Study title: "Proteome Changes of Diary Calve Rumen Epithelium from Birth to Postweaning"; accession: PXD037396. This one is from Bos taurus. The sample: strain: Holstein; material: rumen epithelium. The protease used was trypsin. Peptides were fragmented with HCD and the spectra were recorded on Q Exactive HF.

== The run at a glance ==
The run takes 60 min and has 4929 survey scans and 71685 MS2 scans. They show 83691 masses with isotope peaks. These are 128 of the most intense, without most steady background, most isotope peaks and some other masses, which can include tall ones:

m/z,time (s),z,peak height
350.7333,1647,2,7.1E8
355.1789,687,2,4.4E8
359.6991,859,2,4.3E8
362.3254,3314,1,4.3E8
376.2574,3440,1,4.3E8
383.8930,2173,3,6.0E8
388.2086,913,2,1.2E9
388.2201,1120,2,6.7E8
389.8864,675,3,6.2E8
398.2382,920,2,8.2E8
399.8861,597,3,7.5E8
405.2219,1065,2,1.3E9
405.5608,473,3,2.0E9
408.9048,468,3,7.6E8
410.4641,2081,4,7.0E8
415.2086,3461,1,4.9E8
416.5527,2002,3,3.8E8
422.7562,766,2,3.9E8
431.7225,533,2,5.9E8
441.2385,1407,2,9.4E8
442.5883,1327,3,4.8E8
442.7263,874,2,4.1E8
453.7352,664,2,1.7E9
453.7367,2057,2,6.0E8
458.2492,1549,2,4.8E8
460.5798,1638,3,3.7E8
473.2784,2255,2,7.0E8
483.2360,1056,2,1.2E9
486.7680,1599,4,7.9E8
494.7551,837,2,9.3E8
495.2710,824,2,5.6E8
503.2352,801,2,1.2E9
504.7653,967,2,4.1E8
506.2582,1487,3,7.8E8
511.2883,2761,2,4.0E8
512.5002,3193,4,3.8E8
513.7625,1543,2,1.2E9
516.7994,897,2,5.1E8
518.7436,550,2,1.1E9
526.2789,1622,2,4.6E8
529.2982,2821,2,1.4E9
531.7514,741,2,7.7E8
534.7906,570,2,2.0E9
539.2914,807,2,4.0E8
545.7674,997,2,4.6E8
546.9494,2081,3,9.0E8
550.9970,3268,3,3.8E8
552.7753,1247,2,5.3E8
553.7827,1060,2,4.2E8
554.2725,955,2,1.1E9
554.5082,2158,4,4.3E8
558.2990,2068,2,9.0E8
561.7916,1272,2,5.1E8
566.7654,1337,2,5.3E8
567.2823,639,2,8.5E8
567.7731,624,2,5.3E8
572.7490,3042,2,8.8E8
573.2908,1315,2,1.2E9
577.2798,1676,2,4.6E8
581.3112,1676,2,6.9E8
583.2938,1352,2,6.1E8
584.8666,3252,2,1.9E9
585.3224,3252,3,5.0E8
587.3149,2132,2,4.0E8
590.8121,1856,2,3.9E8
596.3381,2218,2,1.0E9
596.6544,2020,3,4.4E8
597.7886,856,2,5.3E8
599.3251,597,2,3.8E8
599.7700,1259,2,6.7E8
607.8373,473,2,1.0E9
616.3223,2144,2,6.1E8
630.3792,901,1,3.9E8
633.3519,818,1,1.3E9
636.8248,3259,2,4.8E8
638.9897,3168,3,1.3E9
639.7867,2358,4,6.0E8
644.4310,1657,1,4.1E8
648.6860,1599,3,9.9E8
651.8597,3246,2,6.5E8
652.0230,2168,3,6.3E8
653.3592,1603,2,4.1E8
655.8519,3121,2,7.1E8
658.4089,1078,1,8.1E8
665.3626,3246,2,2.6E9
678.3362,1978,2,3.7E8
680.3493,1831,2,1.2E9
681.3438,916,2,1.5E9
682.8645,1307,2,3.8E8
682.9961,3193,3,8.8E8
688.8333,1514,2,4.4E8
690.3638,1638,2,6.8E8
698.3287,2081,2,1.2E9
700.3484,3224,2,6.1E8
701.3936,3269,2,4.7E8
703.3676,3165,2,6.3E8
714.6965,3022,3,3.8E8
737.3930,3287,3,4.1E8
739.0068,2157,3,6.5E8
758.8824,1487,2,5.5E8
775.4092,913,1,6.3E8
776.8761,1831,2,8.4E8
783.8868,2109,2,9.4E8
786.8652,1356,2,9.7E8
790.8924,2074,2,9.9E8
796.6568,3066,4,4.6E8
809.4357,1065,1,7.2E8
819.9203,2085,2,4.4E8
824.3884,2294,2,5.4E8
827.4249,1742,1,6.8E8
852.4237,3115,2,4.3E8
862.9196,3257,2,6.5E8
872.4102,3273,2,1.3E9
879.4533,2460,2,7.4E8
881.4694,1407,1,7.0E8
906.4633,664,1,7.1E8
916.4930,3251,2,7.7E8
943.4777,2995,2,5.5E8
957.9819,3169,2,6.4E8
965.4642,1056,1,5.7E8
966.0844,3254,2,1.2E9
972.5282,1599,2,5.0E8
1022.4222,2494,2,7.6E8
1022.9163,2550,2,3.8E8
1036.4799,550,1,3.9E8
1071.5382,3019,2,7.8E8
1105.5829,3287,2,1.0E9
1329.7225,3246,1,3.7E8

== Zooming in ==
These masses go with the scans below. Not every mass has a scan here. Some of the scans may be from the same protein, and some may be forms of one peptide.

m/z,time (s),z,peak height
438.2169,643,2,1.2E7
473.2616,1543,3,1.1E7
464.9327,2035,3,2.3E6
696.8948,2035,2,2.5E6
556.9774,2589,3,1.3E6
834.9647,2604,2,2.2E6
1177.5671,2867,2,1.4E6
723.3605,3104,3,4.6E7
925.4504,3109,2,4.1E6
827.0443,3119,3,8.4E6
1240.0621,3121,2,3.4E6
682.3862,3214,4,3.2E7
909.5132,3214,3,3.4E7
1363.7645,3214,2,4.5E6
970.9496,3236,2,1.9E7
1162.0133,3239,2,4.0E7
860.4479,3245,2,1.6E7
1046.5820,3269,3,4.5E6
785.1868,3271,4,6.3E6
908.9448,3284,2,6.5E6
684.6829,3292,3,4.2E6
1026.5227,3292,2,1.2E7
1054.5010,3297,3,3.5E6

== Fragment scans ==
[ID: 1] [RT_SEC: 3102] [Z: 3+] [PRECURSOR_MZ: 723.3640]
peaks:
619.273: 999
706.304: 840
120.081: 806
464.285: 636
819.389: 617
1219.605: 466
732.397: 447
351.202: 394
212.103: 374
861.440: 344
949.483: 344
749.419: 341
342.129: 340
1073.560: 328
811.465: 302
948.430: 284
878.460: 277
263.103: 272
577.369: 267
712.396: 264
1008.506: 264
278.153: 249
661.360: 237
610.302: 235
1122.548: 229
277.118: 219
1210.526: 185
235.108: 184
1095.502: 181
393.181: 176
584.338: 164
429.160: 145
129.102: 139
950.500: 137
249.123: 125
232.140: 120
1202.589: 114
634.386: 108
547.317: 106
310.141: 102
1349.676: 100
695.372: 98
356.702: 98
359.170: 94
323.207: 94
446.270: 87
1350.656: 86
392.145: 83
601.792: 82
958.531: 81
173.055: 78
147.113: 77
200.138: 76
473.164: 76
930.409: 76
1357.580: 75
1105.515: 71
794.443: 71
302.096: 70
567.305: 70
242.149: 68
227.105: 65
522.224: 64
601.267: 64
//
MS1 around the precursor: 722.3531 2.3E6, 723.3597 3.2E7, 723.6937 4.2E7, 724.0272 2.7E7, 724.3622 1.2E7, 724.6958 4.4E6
Putative peptide: VKENIQVFDFELSPEDMK, probability 90%
Fragment ions: 147.11 [y_1+]; 278.15 [y_2+]; 393.18 [y_3+]; 522.22 [y_4+]; 619.27 [y_5+]; 310.14 [y_5++]; 706.30 [y_6+]; 819.39 [y_7+]; 948.43 [y_8+]; 1095.50 [y_9+]; 1210.53 [y_10+]; 1357.58 [y_11+]; 584.34 [b_5+]; 712.40 [b_6+]; 356.70 [b_6++]; 811.47 [b_7+]; 958.53 [b_8+]; 1073.56 [b_9+]; 1349.68 [b_11+]; 129.10 [y_1-H2O+]; 601.27 [y_5-H2O+]; 567.31 [b_5-NH3+]; 695.37 [b_6-NH3+]; 794.44 [b_7-NH3+]; 235.11 [int(FD-CO)]; 242.15 [int(IQ)]; 249.12 [int(FE-CO)]; 263.10 [int(FD)]; 277.12 [int(FE)]; 342.13 [int(PED)]; 392.15 [int(DFE)]; 429.16 [int(SPED)]; 120.08 [Imm-F]

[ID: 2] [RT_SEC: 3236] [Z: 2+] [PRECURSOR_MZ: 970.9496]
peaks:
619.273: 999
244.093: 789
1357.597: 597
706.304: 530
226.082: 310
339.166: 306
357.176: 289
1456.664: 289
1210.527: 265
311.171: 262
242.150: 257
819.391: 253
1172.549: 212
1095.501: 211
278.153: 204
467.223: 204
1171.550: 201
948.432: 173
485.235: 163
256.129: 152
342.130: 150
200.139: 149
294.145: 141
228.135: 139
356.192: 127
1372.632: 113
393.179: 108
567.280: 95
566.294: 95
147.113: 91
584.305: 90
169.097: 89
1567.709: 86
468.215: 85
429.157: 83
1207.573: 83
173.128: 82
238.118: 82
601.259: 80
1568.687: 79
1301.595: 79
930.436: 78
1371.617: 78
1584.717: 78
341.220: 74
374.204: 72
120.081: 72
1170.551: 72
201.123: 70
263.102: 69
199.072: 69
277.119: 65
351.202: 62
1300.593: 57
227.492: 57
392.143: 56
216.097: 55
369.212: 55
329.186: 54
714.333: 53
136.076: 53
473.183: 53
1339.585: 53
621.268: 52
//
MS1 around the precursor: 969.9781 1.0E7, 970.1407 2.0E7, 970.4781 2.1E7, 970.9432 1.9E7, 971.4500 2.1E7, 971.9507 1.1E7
Against scan 1, this peptide measures about 227.19 Da lighter. The peaks in common include scan 1's y_3+, y_5+, y_6+, y_7+, y_8+, y_9+, y_10+ and y_11+.
Putative peptide: ENIQVFDFELSPEDMK, probability 99%
Fragment ions: 147.11 [y_1+]; 278.15 [y_2+]; 393.18 [y_3+]; 619.27 [y_5+]; 706.30 [y_6+]; 819.39 [y_7+]; 948.43 [y_8+]; 1095.50 [y_9+]; 1210.53 [y_10+]; 1357.60 [y_11+]; 1456.66 [y_12+]; 1584.72 [y_13+]; 244.09 [b_2+]; 357.18 [b_3+]; 485.24 [b_4+]; 584.31 [b_5+]; 601.26 [y_5-H2O+]; 1339.59 [y_11-H2O+]; 1567.71 [y_13-NH3+]; 226.08 [b_2-H2O+]; 339.17 [b_3-H2O+]; 467.22 [b_4-H2O+]; 566.29 [b_5-H2O+]; 567.28 [b_5-NH3+]; 216.10 [a_2+]; 173.13 [int(LS-CO)]; 200.14 [int(NI-CO)]; 201.12 [int(LS)]; 228.14 [int(NI)]; 242.15 [int(IQ)]; 263.10 [int(FD)]; 277.12 [int(FE)]; 341.22 [int(IQV)]; 342.13 [int(PED)]; 356.19 [int(NIQ)]; 392.14 [int(DFE)]; 120.08 [Imm-F]

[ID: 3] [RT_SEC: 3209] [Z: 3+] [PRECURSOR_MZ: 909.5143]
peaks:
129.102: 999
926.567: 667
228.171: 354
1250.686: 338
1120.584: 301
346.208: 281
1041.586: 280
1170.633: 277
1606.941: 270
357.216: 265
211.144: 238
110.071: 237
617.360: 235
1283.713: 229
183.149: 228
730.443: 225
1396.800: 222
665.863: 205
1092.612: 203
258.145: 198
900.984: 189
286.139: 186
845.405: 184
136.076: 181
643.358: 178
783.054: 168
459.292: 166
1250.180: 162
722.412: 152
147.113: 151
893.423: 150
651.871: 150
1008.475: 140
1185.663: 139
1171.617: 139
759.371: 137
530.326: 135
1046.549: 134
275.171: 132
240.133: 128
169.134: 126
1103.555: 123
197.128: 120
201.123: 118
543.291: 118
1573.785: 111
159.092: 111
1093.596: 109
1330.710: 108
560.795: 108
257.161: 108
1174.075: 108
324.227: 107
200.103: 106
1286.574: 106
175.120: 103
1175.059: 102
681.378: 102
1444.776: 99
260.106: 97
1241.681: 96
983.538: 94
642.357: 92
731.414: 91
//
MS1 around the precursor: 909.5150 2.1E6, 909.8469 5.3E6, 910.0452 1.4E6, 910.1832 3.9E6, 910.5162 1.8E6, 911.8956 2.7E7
Putative peptide: VKEWVNLNHPILLEDPVLSAIAQK, probability 99%
Fragment ions: 147.11 [y_1+]; 275.17 [y_2+]; 346.21 [y_3+]; 459.29 [y_4+]; 530.33 [y_5+]; 617.36 [y_6+]; 730.44 [y_7+]; 926.57 [y_9+]; 1041.59 [y_10+]; 1170.63 [y_11+]; 1283.71 [y_12+]; 1396.80 [y_13+]; 1606.94 [y_15+]; 1092.61 [y_20++]; 1185.66 [y_21++]; 1250.18 [y_22++]; 228.17 [b_2+]; 357.22 [b_3+]; 543.29 [b_4+]; 642.36 [b_5+]; 983.54 [b_8+]; 1120.58 [b_9+]; 560.80 [b_9++]; 1330.71 [b_11+]; 665.86 [b_11++]; 722.41 [b_12++]; 900.98 [b_15++]; 129.10 [y_1-H2O+]; 257.16 [y_2-H2O+]; 258.15 [y_2-NH3+]; 1241.68 [y_22-NH3++]; 211.14 [b_2-NH3+]; 1103.56 [b_9-NH3+]; 169.13 [int(PV-CO)]; 197.13 [int(PV)]; 200.10 [int(AQ)]; 201.12 [int(LS)]; 324.23 [int(PIL)]; 681.38 [int(PILLED)]; 110.07 [Imm-H]; 159.09 [Imm-W]; 1250.69 [y_22++ isotope]

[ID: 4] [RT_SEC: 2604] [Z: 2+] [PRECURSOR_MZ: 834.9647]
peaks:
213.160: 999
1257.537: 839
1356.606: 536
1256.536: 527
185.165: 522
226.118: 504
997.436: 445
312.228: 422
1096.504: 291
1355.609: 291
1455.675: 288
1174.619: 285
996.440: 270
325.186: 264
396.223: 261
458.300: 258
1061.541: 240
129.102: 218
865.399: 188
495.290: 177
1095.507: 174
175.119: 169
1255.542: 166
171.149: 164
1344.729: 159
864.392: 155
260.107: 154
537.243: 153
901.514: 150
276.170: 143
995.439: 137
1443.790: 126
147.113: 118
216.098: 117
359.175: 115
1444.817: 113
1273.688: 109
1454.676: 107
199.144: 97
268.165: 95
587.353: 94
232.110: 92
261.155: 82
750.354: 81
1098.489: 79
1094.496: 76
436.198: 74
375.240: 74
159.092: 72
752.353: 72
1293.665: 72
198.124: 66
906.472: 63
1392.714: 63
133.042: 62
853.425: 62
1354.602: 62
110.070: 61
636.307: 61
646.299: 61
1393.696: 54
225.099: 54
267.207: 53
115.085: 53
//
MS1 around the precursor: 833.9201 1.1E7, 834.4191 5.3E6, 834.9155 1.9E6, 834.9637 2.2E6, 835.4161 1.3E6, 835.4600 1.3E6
Putative peptide: PQVAVIC(cam)GSGLGGLVNK, probability 90%
Fragment ions: 147.11 [y_1+]; 261.16 [y_2+]; 587.35 [y_6+]; 901.51 [y_10+]; 1061.54 [y_11+]; 1174.62 [y_12+]; 1273.69 [y_13+]; 1344.73 [y_14+]; 1443.79 [y_15+]; 226.12 [b_2+]; 325.19 [b_3+]; 396.22 [b_4+]; 495.29 [b_5+]; 129.10 [y_1-H2O+]; 198.12 [a_2+]; 133.04 [Imm-C(cam)]

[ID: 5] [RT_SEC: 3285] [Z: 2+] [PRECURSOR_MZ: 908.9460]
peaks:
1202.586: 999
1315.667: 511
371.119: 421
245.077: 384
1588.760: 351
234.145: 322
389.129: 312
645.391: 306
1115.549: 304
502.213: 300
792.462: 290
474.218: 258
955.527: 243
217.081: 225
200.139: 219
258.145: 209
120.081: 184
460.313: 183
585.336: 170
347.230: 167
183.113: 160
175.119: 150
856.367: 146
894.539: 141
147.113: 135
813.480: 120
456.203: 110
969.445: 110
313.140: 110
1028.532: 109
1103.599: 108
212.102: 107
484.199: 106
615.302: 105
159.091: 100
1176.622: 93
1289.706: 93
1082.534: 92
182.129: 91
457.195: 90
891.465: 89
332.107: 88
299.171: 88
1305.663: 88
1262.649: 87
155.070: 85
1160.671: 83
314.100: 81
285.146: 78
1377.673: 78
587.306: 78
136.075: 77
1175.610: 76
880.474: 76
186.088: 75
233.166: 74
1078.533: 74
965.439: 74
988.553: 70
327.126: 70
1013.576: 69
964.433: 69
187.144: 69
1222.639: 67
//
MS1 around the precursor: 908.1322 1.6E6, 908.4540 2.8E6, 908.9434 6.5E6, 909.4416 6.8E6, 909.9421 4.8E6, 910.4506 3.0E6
Putative peptide: DESGLLSC(cam)YFGQLLSK, probability 99%
Fragment ions: 147.11 [y_1+]; 234.15 [y_2+]; 347.23 [y_3+]; 460.31 [y_4+]; 645.39 [y_6+]; 792.46 [y_7+]; 955.53 [y_8+]; 1115.55 [y_9+]; 1202.59 [y_10+]; 1315.67 [y_11+]; 245.08 [b_2+]; 332.11 [b_3+]; 389.13 [b_4+]; 502.21 [b_5+]; 615.30 [b_6+]; 314.10 [b_3-H2O+]; 371.12 [b_4-H2O+]; 484.20 [b_5-H2O+]; 217.08 [a_2+]; 474.22 [a_5+]; 587.31 [a_6+]; 186.09 [int(GQ)]; 258.15 [int(SGL)]; 299.17 [int(GQL)]; 120.08 [Imm-F]; 136.08 [Imm-Y]

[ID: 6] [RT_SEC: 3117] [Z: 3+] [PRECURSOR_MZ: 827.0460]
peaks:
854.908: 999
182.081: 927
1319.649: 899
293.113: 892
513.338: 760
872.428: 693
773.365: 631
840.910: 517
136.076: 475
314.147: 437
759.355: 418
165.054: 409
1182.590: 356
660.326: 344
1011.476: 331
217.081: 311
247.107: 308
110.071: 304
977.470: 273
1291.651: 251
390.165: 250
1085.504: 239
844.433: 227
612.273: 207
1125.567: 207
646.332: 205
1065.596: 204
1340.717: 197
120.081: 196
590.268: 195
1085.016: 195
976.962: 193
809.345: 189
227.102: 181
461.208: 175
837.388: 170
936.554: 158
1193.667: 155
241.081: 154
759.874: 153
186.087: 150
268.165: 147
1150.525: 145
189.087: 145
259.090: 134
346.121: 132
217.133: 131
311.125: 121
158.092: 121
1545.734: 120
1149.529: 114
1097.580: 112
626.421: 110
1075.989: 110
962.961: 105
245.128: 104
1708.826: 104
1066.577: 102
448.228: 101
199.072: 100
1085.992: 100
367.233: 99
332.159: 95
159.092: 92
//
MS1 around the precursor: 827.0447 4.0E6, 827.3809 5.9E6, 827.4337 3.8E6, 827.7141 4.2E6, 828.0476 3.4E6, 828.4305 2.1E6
Putative peptide: RYYEFLPGVGHPEYPFSEEY, probability 99%
Fragment ions: 182.08 [y_1+]; 311.13 [y_2+]; 612.27 [b_4+]; 759.36 [b_5+]; 872.43 [b_6+]; 1125.57 [b_9+]; 1182.59 [b_10+]; 1319.65 [b_11+]; 660.33 [b_11++]; 1545.73 [b_13+]; 773.37 [b_13++]; 1708.83 [b_14+]; 854.91 [b_14++]; 976.96 [b_16++]; 1085.02 [b_18++]; 1149.53 [b_19++]; 293.11 [y_2-H2O+]; 1011.48 [b_17-H2O++]; 1075.99 [b_18-H2O++]; 844.43 [a_6+]; 1097.58 [a_9+]; 1291.65 [a_11+]; 189.09 [int(SE-CO)]; 199.07 [int(SE-H2O)]; 217.08 [int(SE)]; 217.13 [int(PF-CO)]; 227.10 [int(PE)]; 241.08 [int(EE-H2O)]; 245.13 [int(PF)]; 259.09 [int(EE)]; 268.17 [int(LPG)]; 332.16 [int(PFS)]; 346.12 [int(SEE)]; 367.23 [int(LPGV)]; 390.17 [int(PEY)]; 448.23 [int(PGVGH)]; 110.07 [Imm-H]; 120.08 [Imm-F]; 136.08 [Imm-Y]; 977.47 [b_16++ isotope]
Another precursor seems to contribute: NAQFQEYFIPVAVK (2+), giving 186.09 [b_2+]; 314.15 [b_3+]; 513.34 [y_5+]; 626.42 [y_6+]; 936.55 [y_8+]; 1065.60 [y_9+]; 1340.72 [y_11+]

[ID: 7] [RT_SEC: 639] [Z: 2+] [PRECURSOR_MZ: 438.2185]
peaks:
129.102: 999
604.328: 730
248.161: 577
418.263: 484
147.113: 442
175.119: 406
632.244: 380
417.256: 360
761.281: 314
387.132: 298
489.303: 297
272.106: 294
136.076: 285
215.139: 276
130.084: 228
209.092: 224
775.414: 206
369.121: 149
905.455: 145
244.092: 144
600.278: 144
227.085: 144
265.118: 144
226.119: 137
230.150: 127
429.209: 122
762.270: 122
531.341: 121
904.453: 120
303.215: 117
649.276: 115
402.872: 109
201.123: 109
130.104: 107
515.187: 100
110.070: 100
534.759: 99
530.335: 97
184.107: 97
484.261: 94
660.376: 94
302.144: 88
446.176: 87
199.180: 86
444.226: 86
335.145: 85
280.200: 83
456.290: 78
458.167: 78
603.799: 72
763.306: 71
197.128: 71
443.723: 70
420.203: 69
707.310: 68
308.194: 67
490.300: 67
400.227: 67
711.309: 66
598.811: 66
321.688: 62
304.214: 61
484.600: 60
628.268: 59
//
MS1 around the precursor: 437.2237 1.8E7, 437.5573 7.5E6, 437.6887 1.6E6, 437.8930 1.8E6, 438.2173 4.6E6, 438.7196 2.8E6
Putative peptide: C(pyrocam)KDAGLTK, probability 75%
Fragment ions: 147.11 [y_1+]; 248.16 [y_2+]; 418.26 [y_4+]; 489.30 [y_5+]; 604.33 [y_6+]; 272.11 [b_2+]; 387.13 [b_3+]; 458.17 [b_4+]; 515.19 [b_5+]; 628.27 [b_6+]; 129.10 [y_1-H2O+]; 130.08 [y_1-NH3+]; 230.15 [y_2-H2O+]; 201.12 [y_4-NH3++]; 369.12 [b_3-H2O+]; 711.31 [b_7-H2O+]; 600.28 [a_6+]; 429.21 [parent-H2O++]; 244.09 [int(DAG)]; 130.10 [y_1-H2O+ isotope]

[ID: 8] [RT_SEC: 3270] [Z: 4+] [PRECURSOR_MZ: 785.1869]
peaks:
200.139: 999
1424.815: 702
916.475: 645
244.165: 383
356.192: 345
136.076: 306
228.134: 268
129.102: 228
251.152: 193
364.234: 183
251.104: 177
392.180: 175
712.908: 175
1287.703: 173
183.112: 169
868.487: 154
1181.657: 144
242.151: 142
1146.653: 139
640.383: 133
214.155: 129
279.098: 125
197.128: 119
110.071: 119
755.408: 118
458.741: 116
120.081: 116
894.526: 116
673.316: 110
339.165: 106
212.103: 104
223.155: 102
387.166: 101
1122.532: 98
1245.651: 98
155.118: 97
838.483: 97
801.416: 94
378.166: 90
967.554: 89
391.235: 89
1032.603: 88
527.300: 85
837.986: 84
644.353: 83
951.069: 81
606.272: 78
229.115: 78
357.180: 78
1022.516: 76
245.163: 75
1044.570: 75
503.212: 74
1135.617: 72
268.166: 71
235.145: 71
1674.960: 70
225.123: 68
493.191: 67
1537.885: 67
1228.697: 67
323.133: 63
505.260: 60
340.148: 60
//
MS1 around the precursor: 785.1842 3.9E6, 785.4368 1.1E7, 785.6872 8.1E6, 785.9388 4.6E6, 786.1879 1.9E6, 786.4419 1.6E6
Putative peptide: NLQLDYVDLYIIHIPVALKPGEELFPK, probability 99%
Fragment ions: 244.17 [y_2+]; 391.24 [y_3+]; 916.48 [y_8+]; 458.74 [y_8++]; 1044.57 [y_9+]; 1228.70 [y_11+]; 1424.82 [y_13+]; 712.91 [y_13++]; 1537.89 [y_14+]; 1674.96 [y_15+]; 837.99 [y_15++]; 894.53 [y_16++]; 951.07 [y_17++]; 1032.60 [y_18++]; 1146.65 [y_20++]; 228.13 [b_2+]; 356.19 [b_3+]; 129.10 [y_1-H2O+]; 801.42 [y_7-H2O+]; 339.17 [b_3-NH3+]; 200.14 [a_2+]; 197.13 [int(PV)]; 214.16 [int(LQ-CO)]; 223.16 [int(IH-CO)]; 242.15 [int(LQ)]; 251.10 [int(DY-CO)]; 251.15 [int(IH)]; 268.17 [int(PVA)]; 279.10 [int(DY)]; 364.23 [int(IIH)]; 378.17 [int(DYV)]; 392.18 [int(LDY)]; 493.19 [int(DYVD)]; 527.30 [int(YIIH)]; 673.32 [int(PGEELF)]; 110.07 [Imm-H]; 120.08 [Imm-F]; 136.08 [Imm-Y]; 838.48 [y_15++ isotope]

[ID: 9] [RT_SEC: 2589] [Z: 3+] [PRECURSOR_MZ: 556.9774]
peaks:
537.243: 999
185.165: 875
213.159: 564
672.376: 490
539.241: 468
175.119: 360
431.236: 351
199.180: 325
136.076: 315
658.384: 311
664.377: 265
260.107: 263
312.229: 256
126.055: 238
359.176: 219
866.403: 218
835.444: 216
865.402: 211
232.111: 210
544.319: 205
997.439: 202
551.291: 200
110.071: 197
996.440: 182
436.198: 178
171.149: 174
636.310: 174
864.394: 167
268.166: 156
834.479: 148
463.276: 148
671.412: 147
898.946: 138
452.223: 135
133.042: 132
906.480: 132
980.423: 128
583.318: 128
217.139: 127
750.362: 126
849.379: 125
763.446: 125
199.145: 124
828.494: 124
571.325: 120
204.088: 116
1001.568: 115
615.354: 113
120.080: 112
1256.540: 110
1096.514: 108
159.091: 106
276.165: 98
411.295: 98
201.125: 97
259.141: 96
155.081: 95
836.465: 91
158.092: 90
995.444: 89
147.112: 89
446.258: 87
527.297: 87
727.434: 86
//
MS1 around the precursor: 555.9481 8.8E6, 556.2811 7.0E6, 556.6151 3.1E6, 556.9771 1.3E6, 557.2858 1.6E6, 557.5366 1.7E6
Putative peptide: SHNIVLVAYGALGAQR, probability 99%
Fragment ions: 175.12 [y_1+]; 431.24 [y_4+]; 544.32 [y_5+]; 615.35 [y_6+]; 672.38 [y_7+]; 835.44 [y_8+]; 906.48 [y_9+]; 452.22 [b_4+]; 551.29 [b_5+]; 664.38 [b_6+]; 763.45 [b_7+]; 834.48 [b_8+]; 158.09 [y_1-NH3+]; 527.30 [y_5-NH3+]; 312.23 [int(VLV)]; 110.07 [Imm-H]; 136.08 [Imm-Y]

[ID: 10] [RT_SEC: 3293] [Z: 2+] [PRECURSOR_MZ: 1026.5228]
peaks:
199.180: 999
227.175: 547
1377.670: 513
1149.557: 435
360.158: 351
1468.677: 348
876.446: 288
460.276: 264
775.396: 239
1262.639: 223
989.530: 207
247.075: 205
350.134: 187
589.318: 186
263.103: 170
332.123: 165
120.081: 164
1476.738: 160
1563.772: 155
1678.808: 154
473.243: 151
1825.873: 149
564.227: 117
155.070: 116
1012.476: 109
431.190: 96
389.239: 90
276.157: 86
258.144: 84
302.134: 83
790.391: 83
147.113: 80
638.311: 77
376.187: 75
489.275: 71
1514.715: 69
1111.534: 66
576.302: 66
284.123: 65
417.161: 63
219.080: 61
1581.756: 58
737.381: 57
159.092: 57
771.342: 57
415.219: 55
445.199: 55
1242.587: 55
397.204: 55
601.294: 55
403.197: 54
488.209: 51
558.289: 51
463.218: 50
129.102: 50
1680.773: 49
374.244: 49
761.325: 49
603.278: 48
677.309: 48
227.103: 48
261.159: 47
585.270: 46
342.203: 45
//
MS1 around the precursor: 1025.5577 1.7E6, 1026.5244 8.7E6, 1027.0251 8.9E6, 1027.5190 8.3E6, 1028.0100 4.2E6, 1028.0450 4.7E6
Putative peptide: LIFDSVDLC(cam)LTWEALEK, probability 99%
Fragment ions: 147.11 [y_1+]; 276.16 [y_2+]; 389.24 [y_3+]; 460.28 [y_4+]; 589.32 [y_5+]; 775.40 [y_6+]; 876.45 [y_7+]; 989.53 [y_8+]; 1149.56 [y_9+]; 1262.64 [y_10+]; 1377.67 [y_11+]; 1476.74 [y_12+]; 1563.77 [y_13+]; 1678.81 [y_14+]; 1825.87 [y_15+]; 227.18 [b_2+]; 374.24 [b_3+]; 489.28 [b_4+]; 576.30 [b_5+]; 790.39 [b_7+]; 129.10 [y_1-H2O+]; 258.14 [y_2-H2O+]; 558.29 [b_5-H2O+]; 199.18 [a_2+]; 261.16 [int(IF)]; 263.10 [int(FD)]; 284.12 [int(DSV-H2O)]; 302.13 [int(DSV)]; 332.12 [int(FDS-H2O)]; 350.13 [int(FDS)]; 376.19 [int(IFD)]; 415.22 [int(SVDL)]; 417.16 [int(DSVD)]; 463.22 [int(IFDS)]; 488.21 [int(TWEA)]; 120.08 [Imm-F]; 159.09 [Imm-W]

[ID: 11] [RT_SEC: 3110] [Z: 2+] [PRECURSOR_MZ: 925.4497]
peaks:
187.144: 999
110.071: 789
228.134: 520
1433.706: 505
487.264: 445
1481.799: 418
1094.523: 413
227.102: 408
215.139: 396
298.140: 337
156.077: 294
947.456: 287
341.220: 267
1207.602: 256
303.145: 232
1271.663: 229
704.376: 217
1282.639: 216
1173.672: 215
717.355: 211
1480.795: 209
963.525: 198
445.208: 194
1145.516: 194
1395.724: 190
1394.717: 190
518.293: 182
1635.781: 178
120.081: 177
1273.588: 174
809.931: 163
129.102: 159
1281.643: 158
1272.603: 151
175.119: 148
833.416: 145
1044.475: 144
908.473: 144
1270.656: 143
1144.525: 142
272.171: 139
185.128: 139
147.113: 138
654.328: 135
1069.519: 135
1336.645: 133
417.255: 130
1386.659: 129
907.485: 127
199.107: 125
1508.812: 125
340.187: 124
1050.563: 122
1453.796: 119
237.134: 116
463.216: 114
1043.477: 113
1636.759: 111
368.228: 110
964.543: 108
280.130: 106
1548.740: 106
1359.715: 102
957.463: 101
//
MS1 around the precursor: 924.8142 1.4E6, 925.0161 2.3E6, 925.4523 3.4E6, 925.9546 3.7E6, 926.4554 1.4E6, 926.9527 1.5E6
Putative peptide: TLSDPELFNEWTGNVK, probability 99%
Fragment ions: 147.11 [y_1+]; 518.29 [y_5+]; 704.38 [y_6+]; 833.42 [y_7+]; 947.46 [y_8+]; 1094.52 [y_9+]; 1207.60 [y_10+]; 1336.65 [y_11+]; 1433.71 [y_12+]; 717.36 [y_12++]; 1548.74 [y_13+]; 1635.78 [y_14+]; 215.14 [b_2+]; 129.10 [y_1-H2O+]; 187.14 [a_2+]; 340.19 [int(PEL)]; 120.08 [Imm-F]

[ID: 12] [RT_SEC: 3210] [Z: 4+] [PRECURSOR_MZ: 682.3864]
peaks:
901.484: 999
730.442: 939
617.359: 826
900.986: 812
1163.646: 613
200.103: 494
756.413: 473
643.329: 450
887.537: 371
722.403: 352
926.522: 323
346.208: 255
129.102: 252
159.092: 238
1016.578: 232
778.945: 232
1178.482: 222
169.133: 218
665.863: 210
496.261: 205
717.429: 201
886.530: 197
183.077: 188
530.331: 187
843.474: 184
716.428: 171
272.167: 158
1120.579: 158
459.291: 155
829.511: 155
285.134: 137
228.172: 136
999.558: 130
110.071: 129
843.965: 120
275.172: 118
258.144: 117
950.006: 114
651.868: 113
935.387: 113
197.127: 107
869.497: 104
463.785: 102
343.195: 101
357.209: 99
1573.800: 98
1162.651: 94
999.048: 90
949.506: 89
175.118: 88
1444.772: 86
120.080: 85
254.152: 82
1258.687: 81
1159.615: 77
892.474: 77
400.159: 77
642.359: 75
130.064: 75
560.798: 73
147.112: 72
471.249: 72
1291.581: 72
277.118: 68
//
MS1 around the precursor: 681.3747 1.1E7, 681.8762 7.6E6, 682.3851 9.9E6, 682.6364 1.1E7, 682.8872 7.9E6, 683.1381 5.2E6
The same neutral mass as scan 3, at another charge and at about the same time. Shared peaks include that scan's b_15++, y_1+, y_2+, y_3+, y_4+, y_5+, y_6+ and y_7+.
Putative peptide: VKEWVNLNHPILLEDPVLSAIAQK, probability 99%
Fragment ions: 147.11 [y_1+]; 275.17 [y_2+]; 346.21 [y_3+]; 459.29 [y_4+]; 530.33 [y_5+]; 617.36 [y_6+]; 730.44 [y_7+]; 829.51 [y_8+]; 463.79 [y_9++]; 228.17 [b_2+]; 357.21 [b_3+]; 642.36 [b_5+]; 756.41 [b_6+]; 869.50 [b_7+]; 1120.58 [b_9+]; 560.80 [b_9++]; 665.86 [b_11++]; 722.40 [b_12++]; 778.95 [b_13++]; 843.47 [b_14++]; 900.99 [b_15++]; 949.51 [b_16++]; 999.05 [b_17++]; 129.10 [y_1-H2O+]; 258.14 [y_2-NH3+]; 892.47 [b_15-NH3++]; 169.13 [int(PV-CO)]; 197.13 [int(PV)]; 200.10 [int(AQ)]; 343.20 [int(SAIA)]; 110.07 [Imm-H]; 159.09 [Imm-W]; 901.48 [b_15++ isotope]; 950.01 [b_16++ isotope]; 999.56 [b_17++ isotope]
Another precursor seems to contribute: FHDYLGDSWGILFSHPR (3+), giving 175.12 [y_1+]; 285.13 [b_2+]; 400.16 [b_3+]; 496.26 [y_4+]; 643.33 [y_5+]; 926.52 [y_8+]; 935.39 [b_8+]; 1178.48 [b_10+]

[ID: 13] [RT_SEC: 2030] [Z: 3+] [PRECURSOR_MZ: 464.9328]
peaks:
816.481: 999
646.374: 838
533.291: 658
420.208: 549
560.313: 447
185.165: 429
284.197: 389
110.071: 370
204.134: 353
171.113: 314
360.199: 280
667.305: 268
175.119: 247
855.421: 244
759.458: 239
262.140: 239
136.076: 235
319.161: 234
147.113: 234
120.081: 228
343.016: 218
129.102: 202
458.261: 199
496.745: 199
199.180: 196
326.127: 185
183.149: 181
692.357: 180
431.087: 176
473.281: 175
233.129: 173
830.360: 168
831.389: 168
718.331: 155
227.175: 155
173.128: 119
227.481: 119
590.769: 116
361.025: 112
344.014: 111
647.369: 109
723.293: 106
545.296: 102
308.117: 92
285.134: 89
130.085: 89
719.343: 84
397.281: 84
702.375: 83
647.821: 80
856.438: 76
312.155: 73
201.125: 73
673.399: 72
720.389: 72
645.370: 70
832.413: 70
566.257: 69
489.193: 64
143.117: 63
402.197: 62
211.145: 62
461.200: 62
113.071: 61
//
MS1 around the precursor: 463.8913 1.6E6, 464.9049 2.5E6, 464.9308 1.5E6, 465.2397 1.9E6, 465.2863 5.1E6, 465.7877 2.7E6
Putative peptide: IKVDYTLSIANR, probability 90%
Fragment ions: 175.12 [y_1+]; 360.20 [y_3+]; 473.28 [y_4+]; 560.31 [y_5+]; 673.40 [y_6+]; 720.39 [b_6+]; 702.38 [b_6-H2O+]; 136.08 [Imm-Y]

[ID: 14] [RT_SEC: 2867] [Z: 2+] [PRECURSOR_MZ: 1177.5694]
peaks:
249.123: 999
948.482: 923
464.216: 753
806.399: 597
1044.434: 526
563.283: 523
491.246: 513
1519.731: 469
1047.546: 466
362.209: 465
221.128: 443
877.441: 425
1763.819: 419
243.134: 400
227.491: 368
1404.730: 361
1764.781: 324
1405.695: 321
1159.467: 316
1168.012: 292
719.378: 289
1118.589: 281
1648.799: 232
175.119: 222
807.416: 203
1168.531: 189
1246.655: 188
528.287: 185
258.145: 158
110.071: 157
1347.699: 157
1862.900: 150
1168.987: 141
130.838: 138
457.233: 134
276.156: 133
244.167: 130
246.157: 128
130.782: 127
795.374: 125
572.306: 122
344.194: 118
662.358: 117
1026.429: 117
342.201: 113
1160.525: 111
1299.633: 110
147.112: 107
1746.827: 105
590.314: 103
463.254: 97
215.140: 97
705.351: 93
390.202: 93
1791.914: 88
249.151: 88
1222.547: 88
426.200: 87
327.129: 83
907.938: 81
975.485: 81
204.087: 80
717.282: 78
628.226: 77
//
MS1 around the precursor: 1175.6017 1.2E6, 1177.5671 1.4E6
Putative peptide: TFLEVDEN(deam)GTQAVAASGVVGMEK selected as M+1, probability 90%
Fragment ions: 147.11 [y_1+]; 276.16 [y_2+]; 464.22 [y_4+]; 563.28 [y_5+]; 662.36 [y_6+]; 719.38 [y_7+]; 806.40 [y_8+]; 877.44 [y_9+]; 948.48 [y_10+]; 1047.55 [y_11+]; 1118.59 [y_12+]; 1246.66 [y_13+]; 1347.70 [y_14+]; 1404.73 [y_15+]; 1519.73 [y_16+]; 1648.80 [y_17+]; 1763.82 [y_18+]; 1862.90 [y_19+]; 249.12 [b_2+]; 362.21 [b_3+]; 491.25 [b_4+]; 590.31 [b_5+]; 705.35 [b_6+]; 258.15 [y_2-H2O+]; 344.19 [b_3-H2O+]; 572.31 [b_5-H2O+]; 221.13 [a_2+]; 463.25 [a_4+]; 1168.53 [parent-NH3++]; 215.14 [int(LE-CO)]; 243.13 [int(LE)]; 342.20 [int(LEV)]; 390.20 [int(FLE)]; 457.23 [int(LEVD)]

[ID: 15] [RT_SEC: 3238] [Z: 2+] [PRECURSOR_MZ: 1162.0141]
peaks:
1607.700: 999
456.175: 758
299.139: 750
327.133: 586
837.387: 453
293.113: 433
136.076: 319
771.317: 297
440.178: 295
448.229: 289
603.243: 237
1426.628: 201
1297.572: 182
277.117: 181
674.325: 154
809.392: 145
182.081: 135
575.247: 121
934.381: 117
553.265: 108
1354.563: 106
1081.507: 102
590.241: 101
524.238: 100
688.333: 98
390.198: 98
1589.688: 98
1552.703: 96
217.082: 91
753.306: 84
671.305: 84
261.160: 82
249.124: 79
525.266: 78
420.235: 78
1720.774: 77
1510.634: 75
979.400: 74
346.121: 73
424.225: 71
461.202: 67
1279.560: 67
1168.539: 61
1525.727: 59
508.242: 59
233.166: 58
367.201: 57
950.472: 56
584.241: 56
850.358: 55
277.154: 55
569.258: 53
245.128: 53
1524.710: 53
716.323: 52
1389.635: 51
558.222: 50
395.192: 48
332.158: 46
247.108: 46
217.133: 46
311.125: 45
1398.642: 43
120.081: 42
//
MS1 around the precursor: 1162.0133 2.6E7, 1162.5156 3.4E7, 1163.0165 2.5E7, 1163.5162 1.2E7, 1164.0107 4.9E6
Relative to scan 6, this peptide measures about 156.10 Da lighter. The peaks in common include that scan's y_1+ and y_2+. Moved by the same mass: scan 6's b_4+ to 456.18 (b_3+ here), b_5+ to 603.24 (b_4+ here), b_6+ to 716.32 (b_5+ here), b_13+ to 1389.64 (b_12+ here), b_14+ to 1552.70 (b_13+ here).
Putative peptide: YYEFLPGVGHPEYPFSEEY, probability 99%
Fragment ions: 182.08 [y_1+]; 311.13 [y_2+]; 771.32 [y_6+]; 934.38 [y_7+]; 1354.56 [y_11+]; 1510.63 [y_13+]; 1607.70 [y_14+]; 1720.77 [y_15+]; 327.13 [b_2+]; 456.18 [b_3+]; 603.24 [b_4+]; 716.32 [b_5+]; 1389.64 [b_12+]; 1552.70 [b_13+]; 293.11 [y_2-H2O+]; 753.31 [y_6-H2O+]; 1589.69 [y_14-H2O+]; 299.14 [a_2+]; 575.25 [a_4+]; 688.33 [a_5+]; 1524.71 [a_13+]; 217.08 [int(SE)]; 217.13 [int(PF-CO)]; 233.17 [int(FL-CO)]; 245.13 [int(PF)]; 249.12 [int(EF-CO)]; 261.16 [int(FL)]; 277.12 [int(EF)]; 332.16 [int(PFS)]; 346.12 [int(SEE)]; 390.20 [int(EFL)]; 440.18 [int(YEF)]; 448.23 [int(PGVGH)]; 461.20 [int(PFSE)]; 553.27 [int(YEFL)]; 590.24 [int(PFSEE)]; 120.08 [Imm-F]; 136.08 [Imm-Y]

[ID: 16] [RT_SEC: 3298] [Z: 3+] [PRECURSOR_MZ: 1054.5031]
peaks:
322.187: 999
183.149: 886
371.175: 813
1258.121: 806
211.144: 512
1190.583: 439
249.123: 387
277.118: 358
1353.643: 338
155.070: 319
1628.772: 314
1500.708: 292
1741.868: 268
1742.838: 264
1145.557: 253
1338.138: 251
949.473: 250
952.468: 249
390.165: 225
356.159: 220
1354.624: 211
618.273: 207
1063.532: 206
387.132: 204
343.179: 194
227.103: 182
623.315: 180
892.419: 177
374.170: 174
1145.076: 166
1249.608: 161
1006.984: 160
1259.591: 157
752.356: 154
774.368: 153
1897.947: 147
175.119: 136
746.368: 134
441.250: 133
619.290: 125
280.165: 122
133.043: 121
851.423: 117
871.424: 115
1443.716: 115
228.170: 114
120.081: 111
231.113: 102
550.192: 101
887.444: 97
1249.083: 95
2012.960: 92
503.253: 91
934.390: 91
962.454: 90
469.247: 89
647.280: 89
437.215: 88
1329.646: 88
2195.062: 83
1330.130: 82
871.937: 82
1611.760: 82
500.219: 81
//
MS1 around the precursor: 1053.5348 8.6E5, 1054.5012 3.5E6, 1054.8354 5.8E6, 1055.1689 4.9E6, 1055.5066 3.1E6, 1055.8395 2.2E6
Putative peptide: EFPIC(cam)PEYLDGVIQFYHTTVESVDFR, probability 99%
Fragment ions: 175.12 [y_1+]; 322.19 [y_2+]; 437.22 [y_3+]; 623.32 [y_5+]; 752.36 [y_6+]; 851.42 [y_7+]; 952.47 [y_8+]; 1190.58 [y_10+]; 1353.64 [y_11+]; 1500.71 [y_12+]; 1628.77 [y_13+]; 1741.87 [y_14+]; 871.42 [y_14++]; 1897.95 [y_16+]; 949.47 [y_16++]; 2012.96 [y_17+]; 1006.98 [y_17++]; 1063.53 [y_18++]; 1145.08 [y_19++]; 1258.12 [y_21++]; 1338.14 [y_22++]; 277.12 [b_2+]; 374.17 [b_3+]; 647.28 [b_5+]; 1611.76 [y_13-NH3+]; 1249.61 [y_21-NH3++]; 356.16 [b_3-H2O+]; 469.25 [b_4-H2O+]; 1354.62 [b_23-NH3++]; 249.12 [a_2+]; 619.29 [a_5+]; 183.15 [int(PI-CO)]; 211.14 [int(PI)]; 227.10 [int(PE)]; 371.18 [int(PIC(cam))]; 387.13 [int(C(cam)PE)]; 390.17 [int(PEY)]; 500.22 [int(IC(cam)PE)]; 503.25 [int(PEYL)]; 618.27 [int(PEYLD)]; 120.08 [Imm-F]; 133.04 [Imm-C(cam)]

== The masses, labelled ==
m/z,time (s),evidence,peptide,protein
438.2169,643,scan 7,C(pyrocam)KDAGLTK (uncertain),"NADP-dependent oxidoreductase domain-containing protein (A0ABI0NIP5), if the peptide is right"
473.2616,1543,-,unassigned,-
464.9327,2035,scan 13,IKVDYTLSIANR,SERPINB12
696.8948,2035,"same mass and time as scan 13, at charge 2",IKVDYTLSIANR,SERPINB12
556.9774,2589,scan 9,SHNIVLVAYGALGAQR,Aldo-keto reductase family 1 member C3-like (Q3ZCA6)
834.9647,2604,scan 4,PQVAVIC(cam)GSGLGGLVNK,PNP
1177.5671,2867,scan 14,TFLEVDEN(deam)GTQAVAASGVVGMEK selected as M+1,SERPINB12
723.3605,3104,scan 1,VKENIQVFDFELSPEDMK,NADP-dependent oxidoreductase domain-containing protein (A0ABI0NIP5)
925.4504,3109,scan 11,TLSDPELFNEWTGNVK,GOT1
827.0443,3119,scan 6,RYYEFLPGVGHPEYPFSEEY,NADP-dependent oxidoreductase domain-containing protein (A0ABI0NIP5)
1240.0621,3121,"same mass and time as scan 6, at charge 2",RYYEFLPGVGHPEYPFSEEY,NADP-dependent oxidoreductase domain-containing protein (A0ABI0NIP5)
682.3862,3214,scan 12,VKEWVNLNHPILLEDPVLSAIAQK,NADP-dependent oxidoreductase domain-containing protein (A0ABI0NIP5)
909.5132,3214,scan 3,VKEWVNLNHPILLEDPVLSAIAQK,NADP-dependent oxidoreductase domain-containing protein (A0ABI0NIP5)
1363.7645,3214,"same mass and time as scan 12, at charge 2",VKEWVNLNHPILLEDPVLSAIAQK,NADP-dependent oxidoreductase domain-containing protein (A0ABI0NIP5)
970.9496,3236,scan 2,ENIQVFDFELSPEDMK,NADP-dependent oxidoreductase domain-containing protein (A0ABI0NIP5)
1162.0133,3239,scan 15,YYEFLPGVGHPEYPFSEEY,NADP-dependent oxidoreductase domain-containing protein (A0ABI0NIP5)
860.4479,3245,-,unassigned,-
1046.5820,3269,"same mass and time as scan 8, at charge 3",NLQLDYVDLYIIHIPVALKPGEELFPK,NADP-dependent oxidoreductase domain-containing protein (A0ABI0NIP5)
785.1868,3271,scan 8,NLQLDYVDLYIIHIPVALKPGEELFPK,NADP-dependent oxidoreductase domain-containing protein (A0ABI0NIP5)
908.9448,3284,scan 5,DESGLLSC(cam)YFGQLLSK,SERPINB12
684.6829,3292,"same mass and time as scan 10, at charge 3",LIFDSVDLC(cam)LTWEALEK,NADP-dependent oxidoreductase domain-containing protein (A0ABI0NIP5)
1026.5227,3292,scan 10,LIFDSVDLC(cam)LTWEALEK,NADP-dependent oxidoreductase domain-containing protein (A0ABI0NIP5)
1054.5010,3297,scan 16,EFPIC(cam)PEYLDGVIQFYHTTVESVDFR,SERPINB12

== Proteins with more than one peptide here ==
- Scans 1, 2, 3, 6, 8, 10, 12 and 15: 7 peptides of NADP-dependent oxidoreductase domain-containing protein (LOC538060, A0ABI0NIP5). These scans cover residues 105-131, 137-153, 224-247, 277-294 and 304-323 of its 323 residues. Scan 7 may belong here too.
- Scans 5, 13, 14 and 16: 4 peptides of Serpin family B member 12 (SERPINB12, E1BDF5). These scans cover residues 107-122, 126-137, 143-168 and 368-390 of its 425 residues.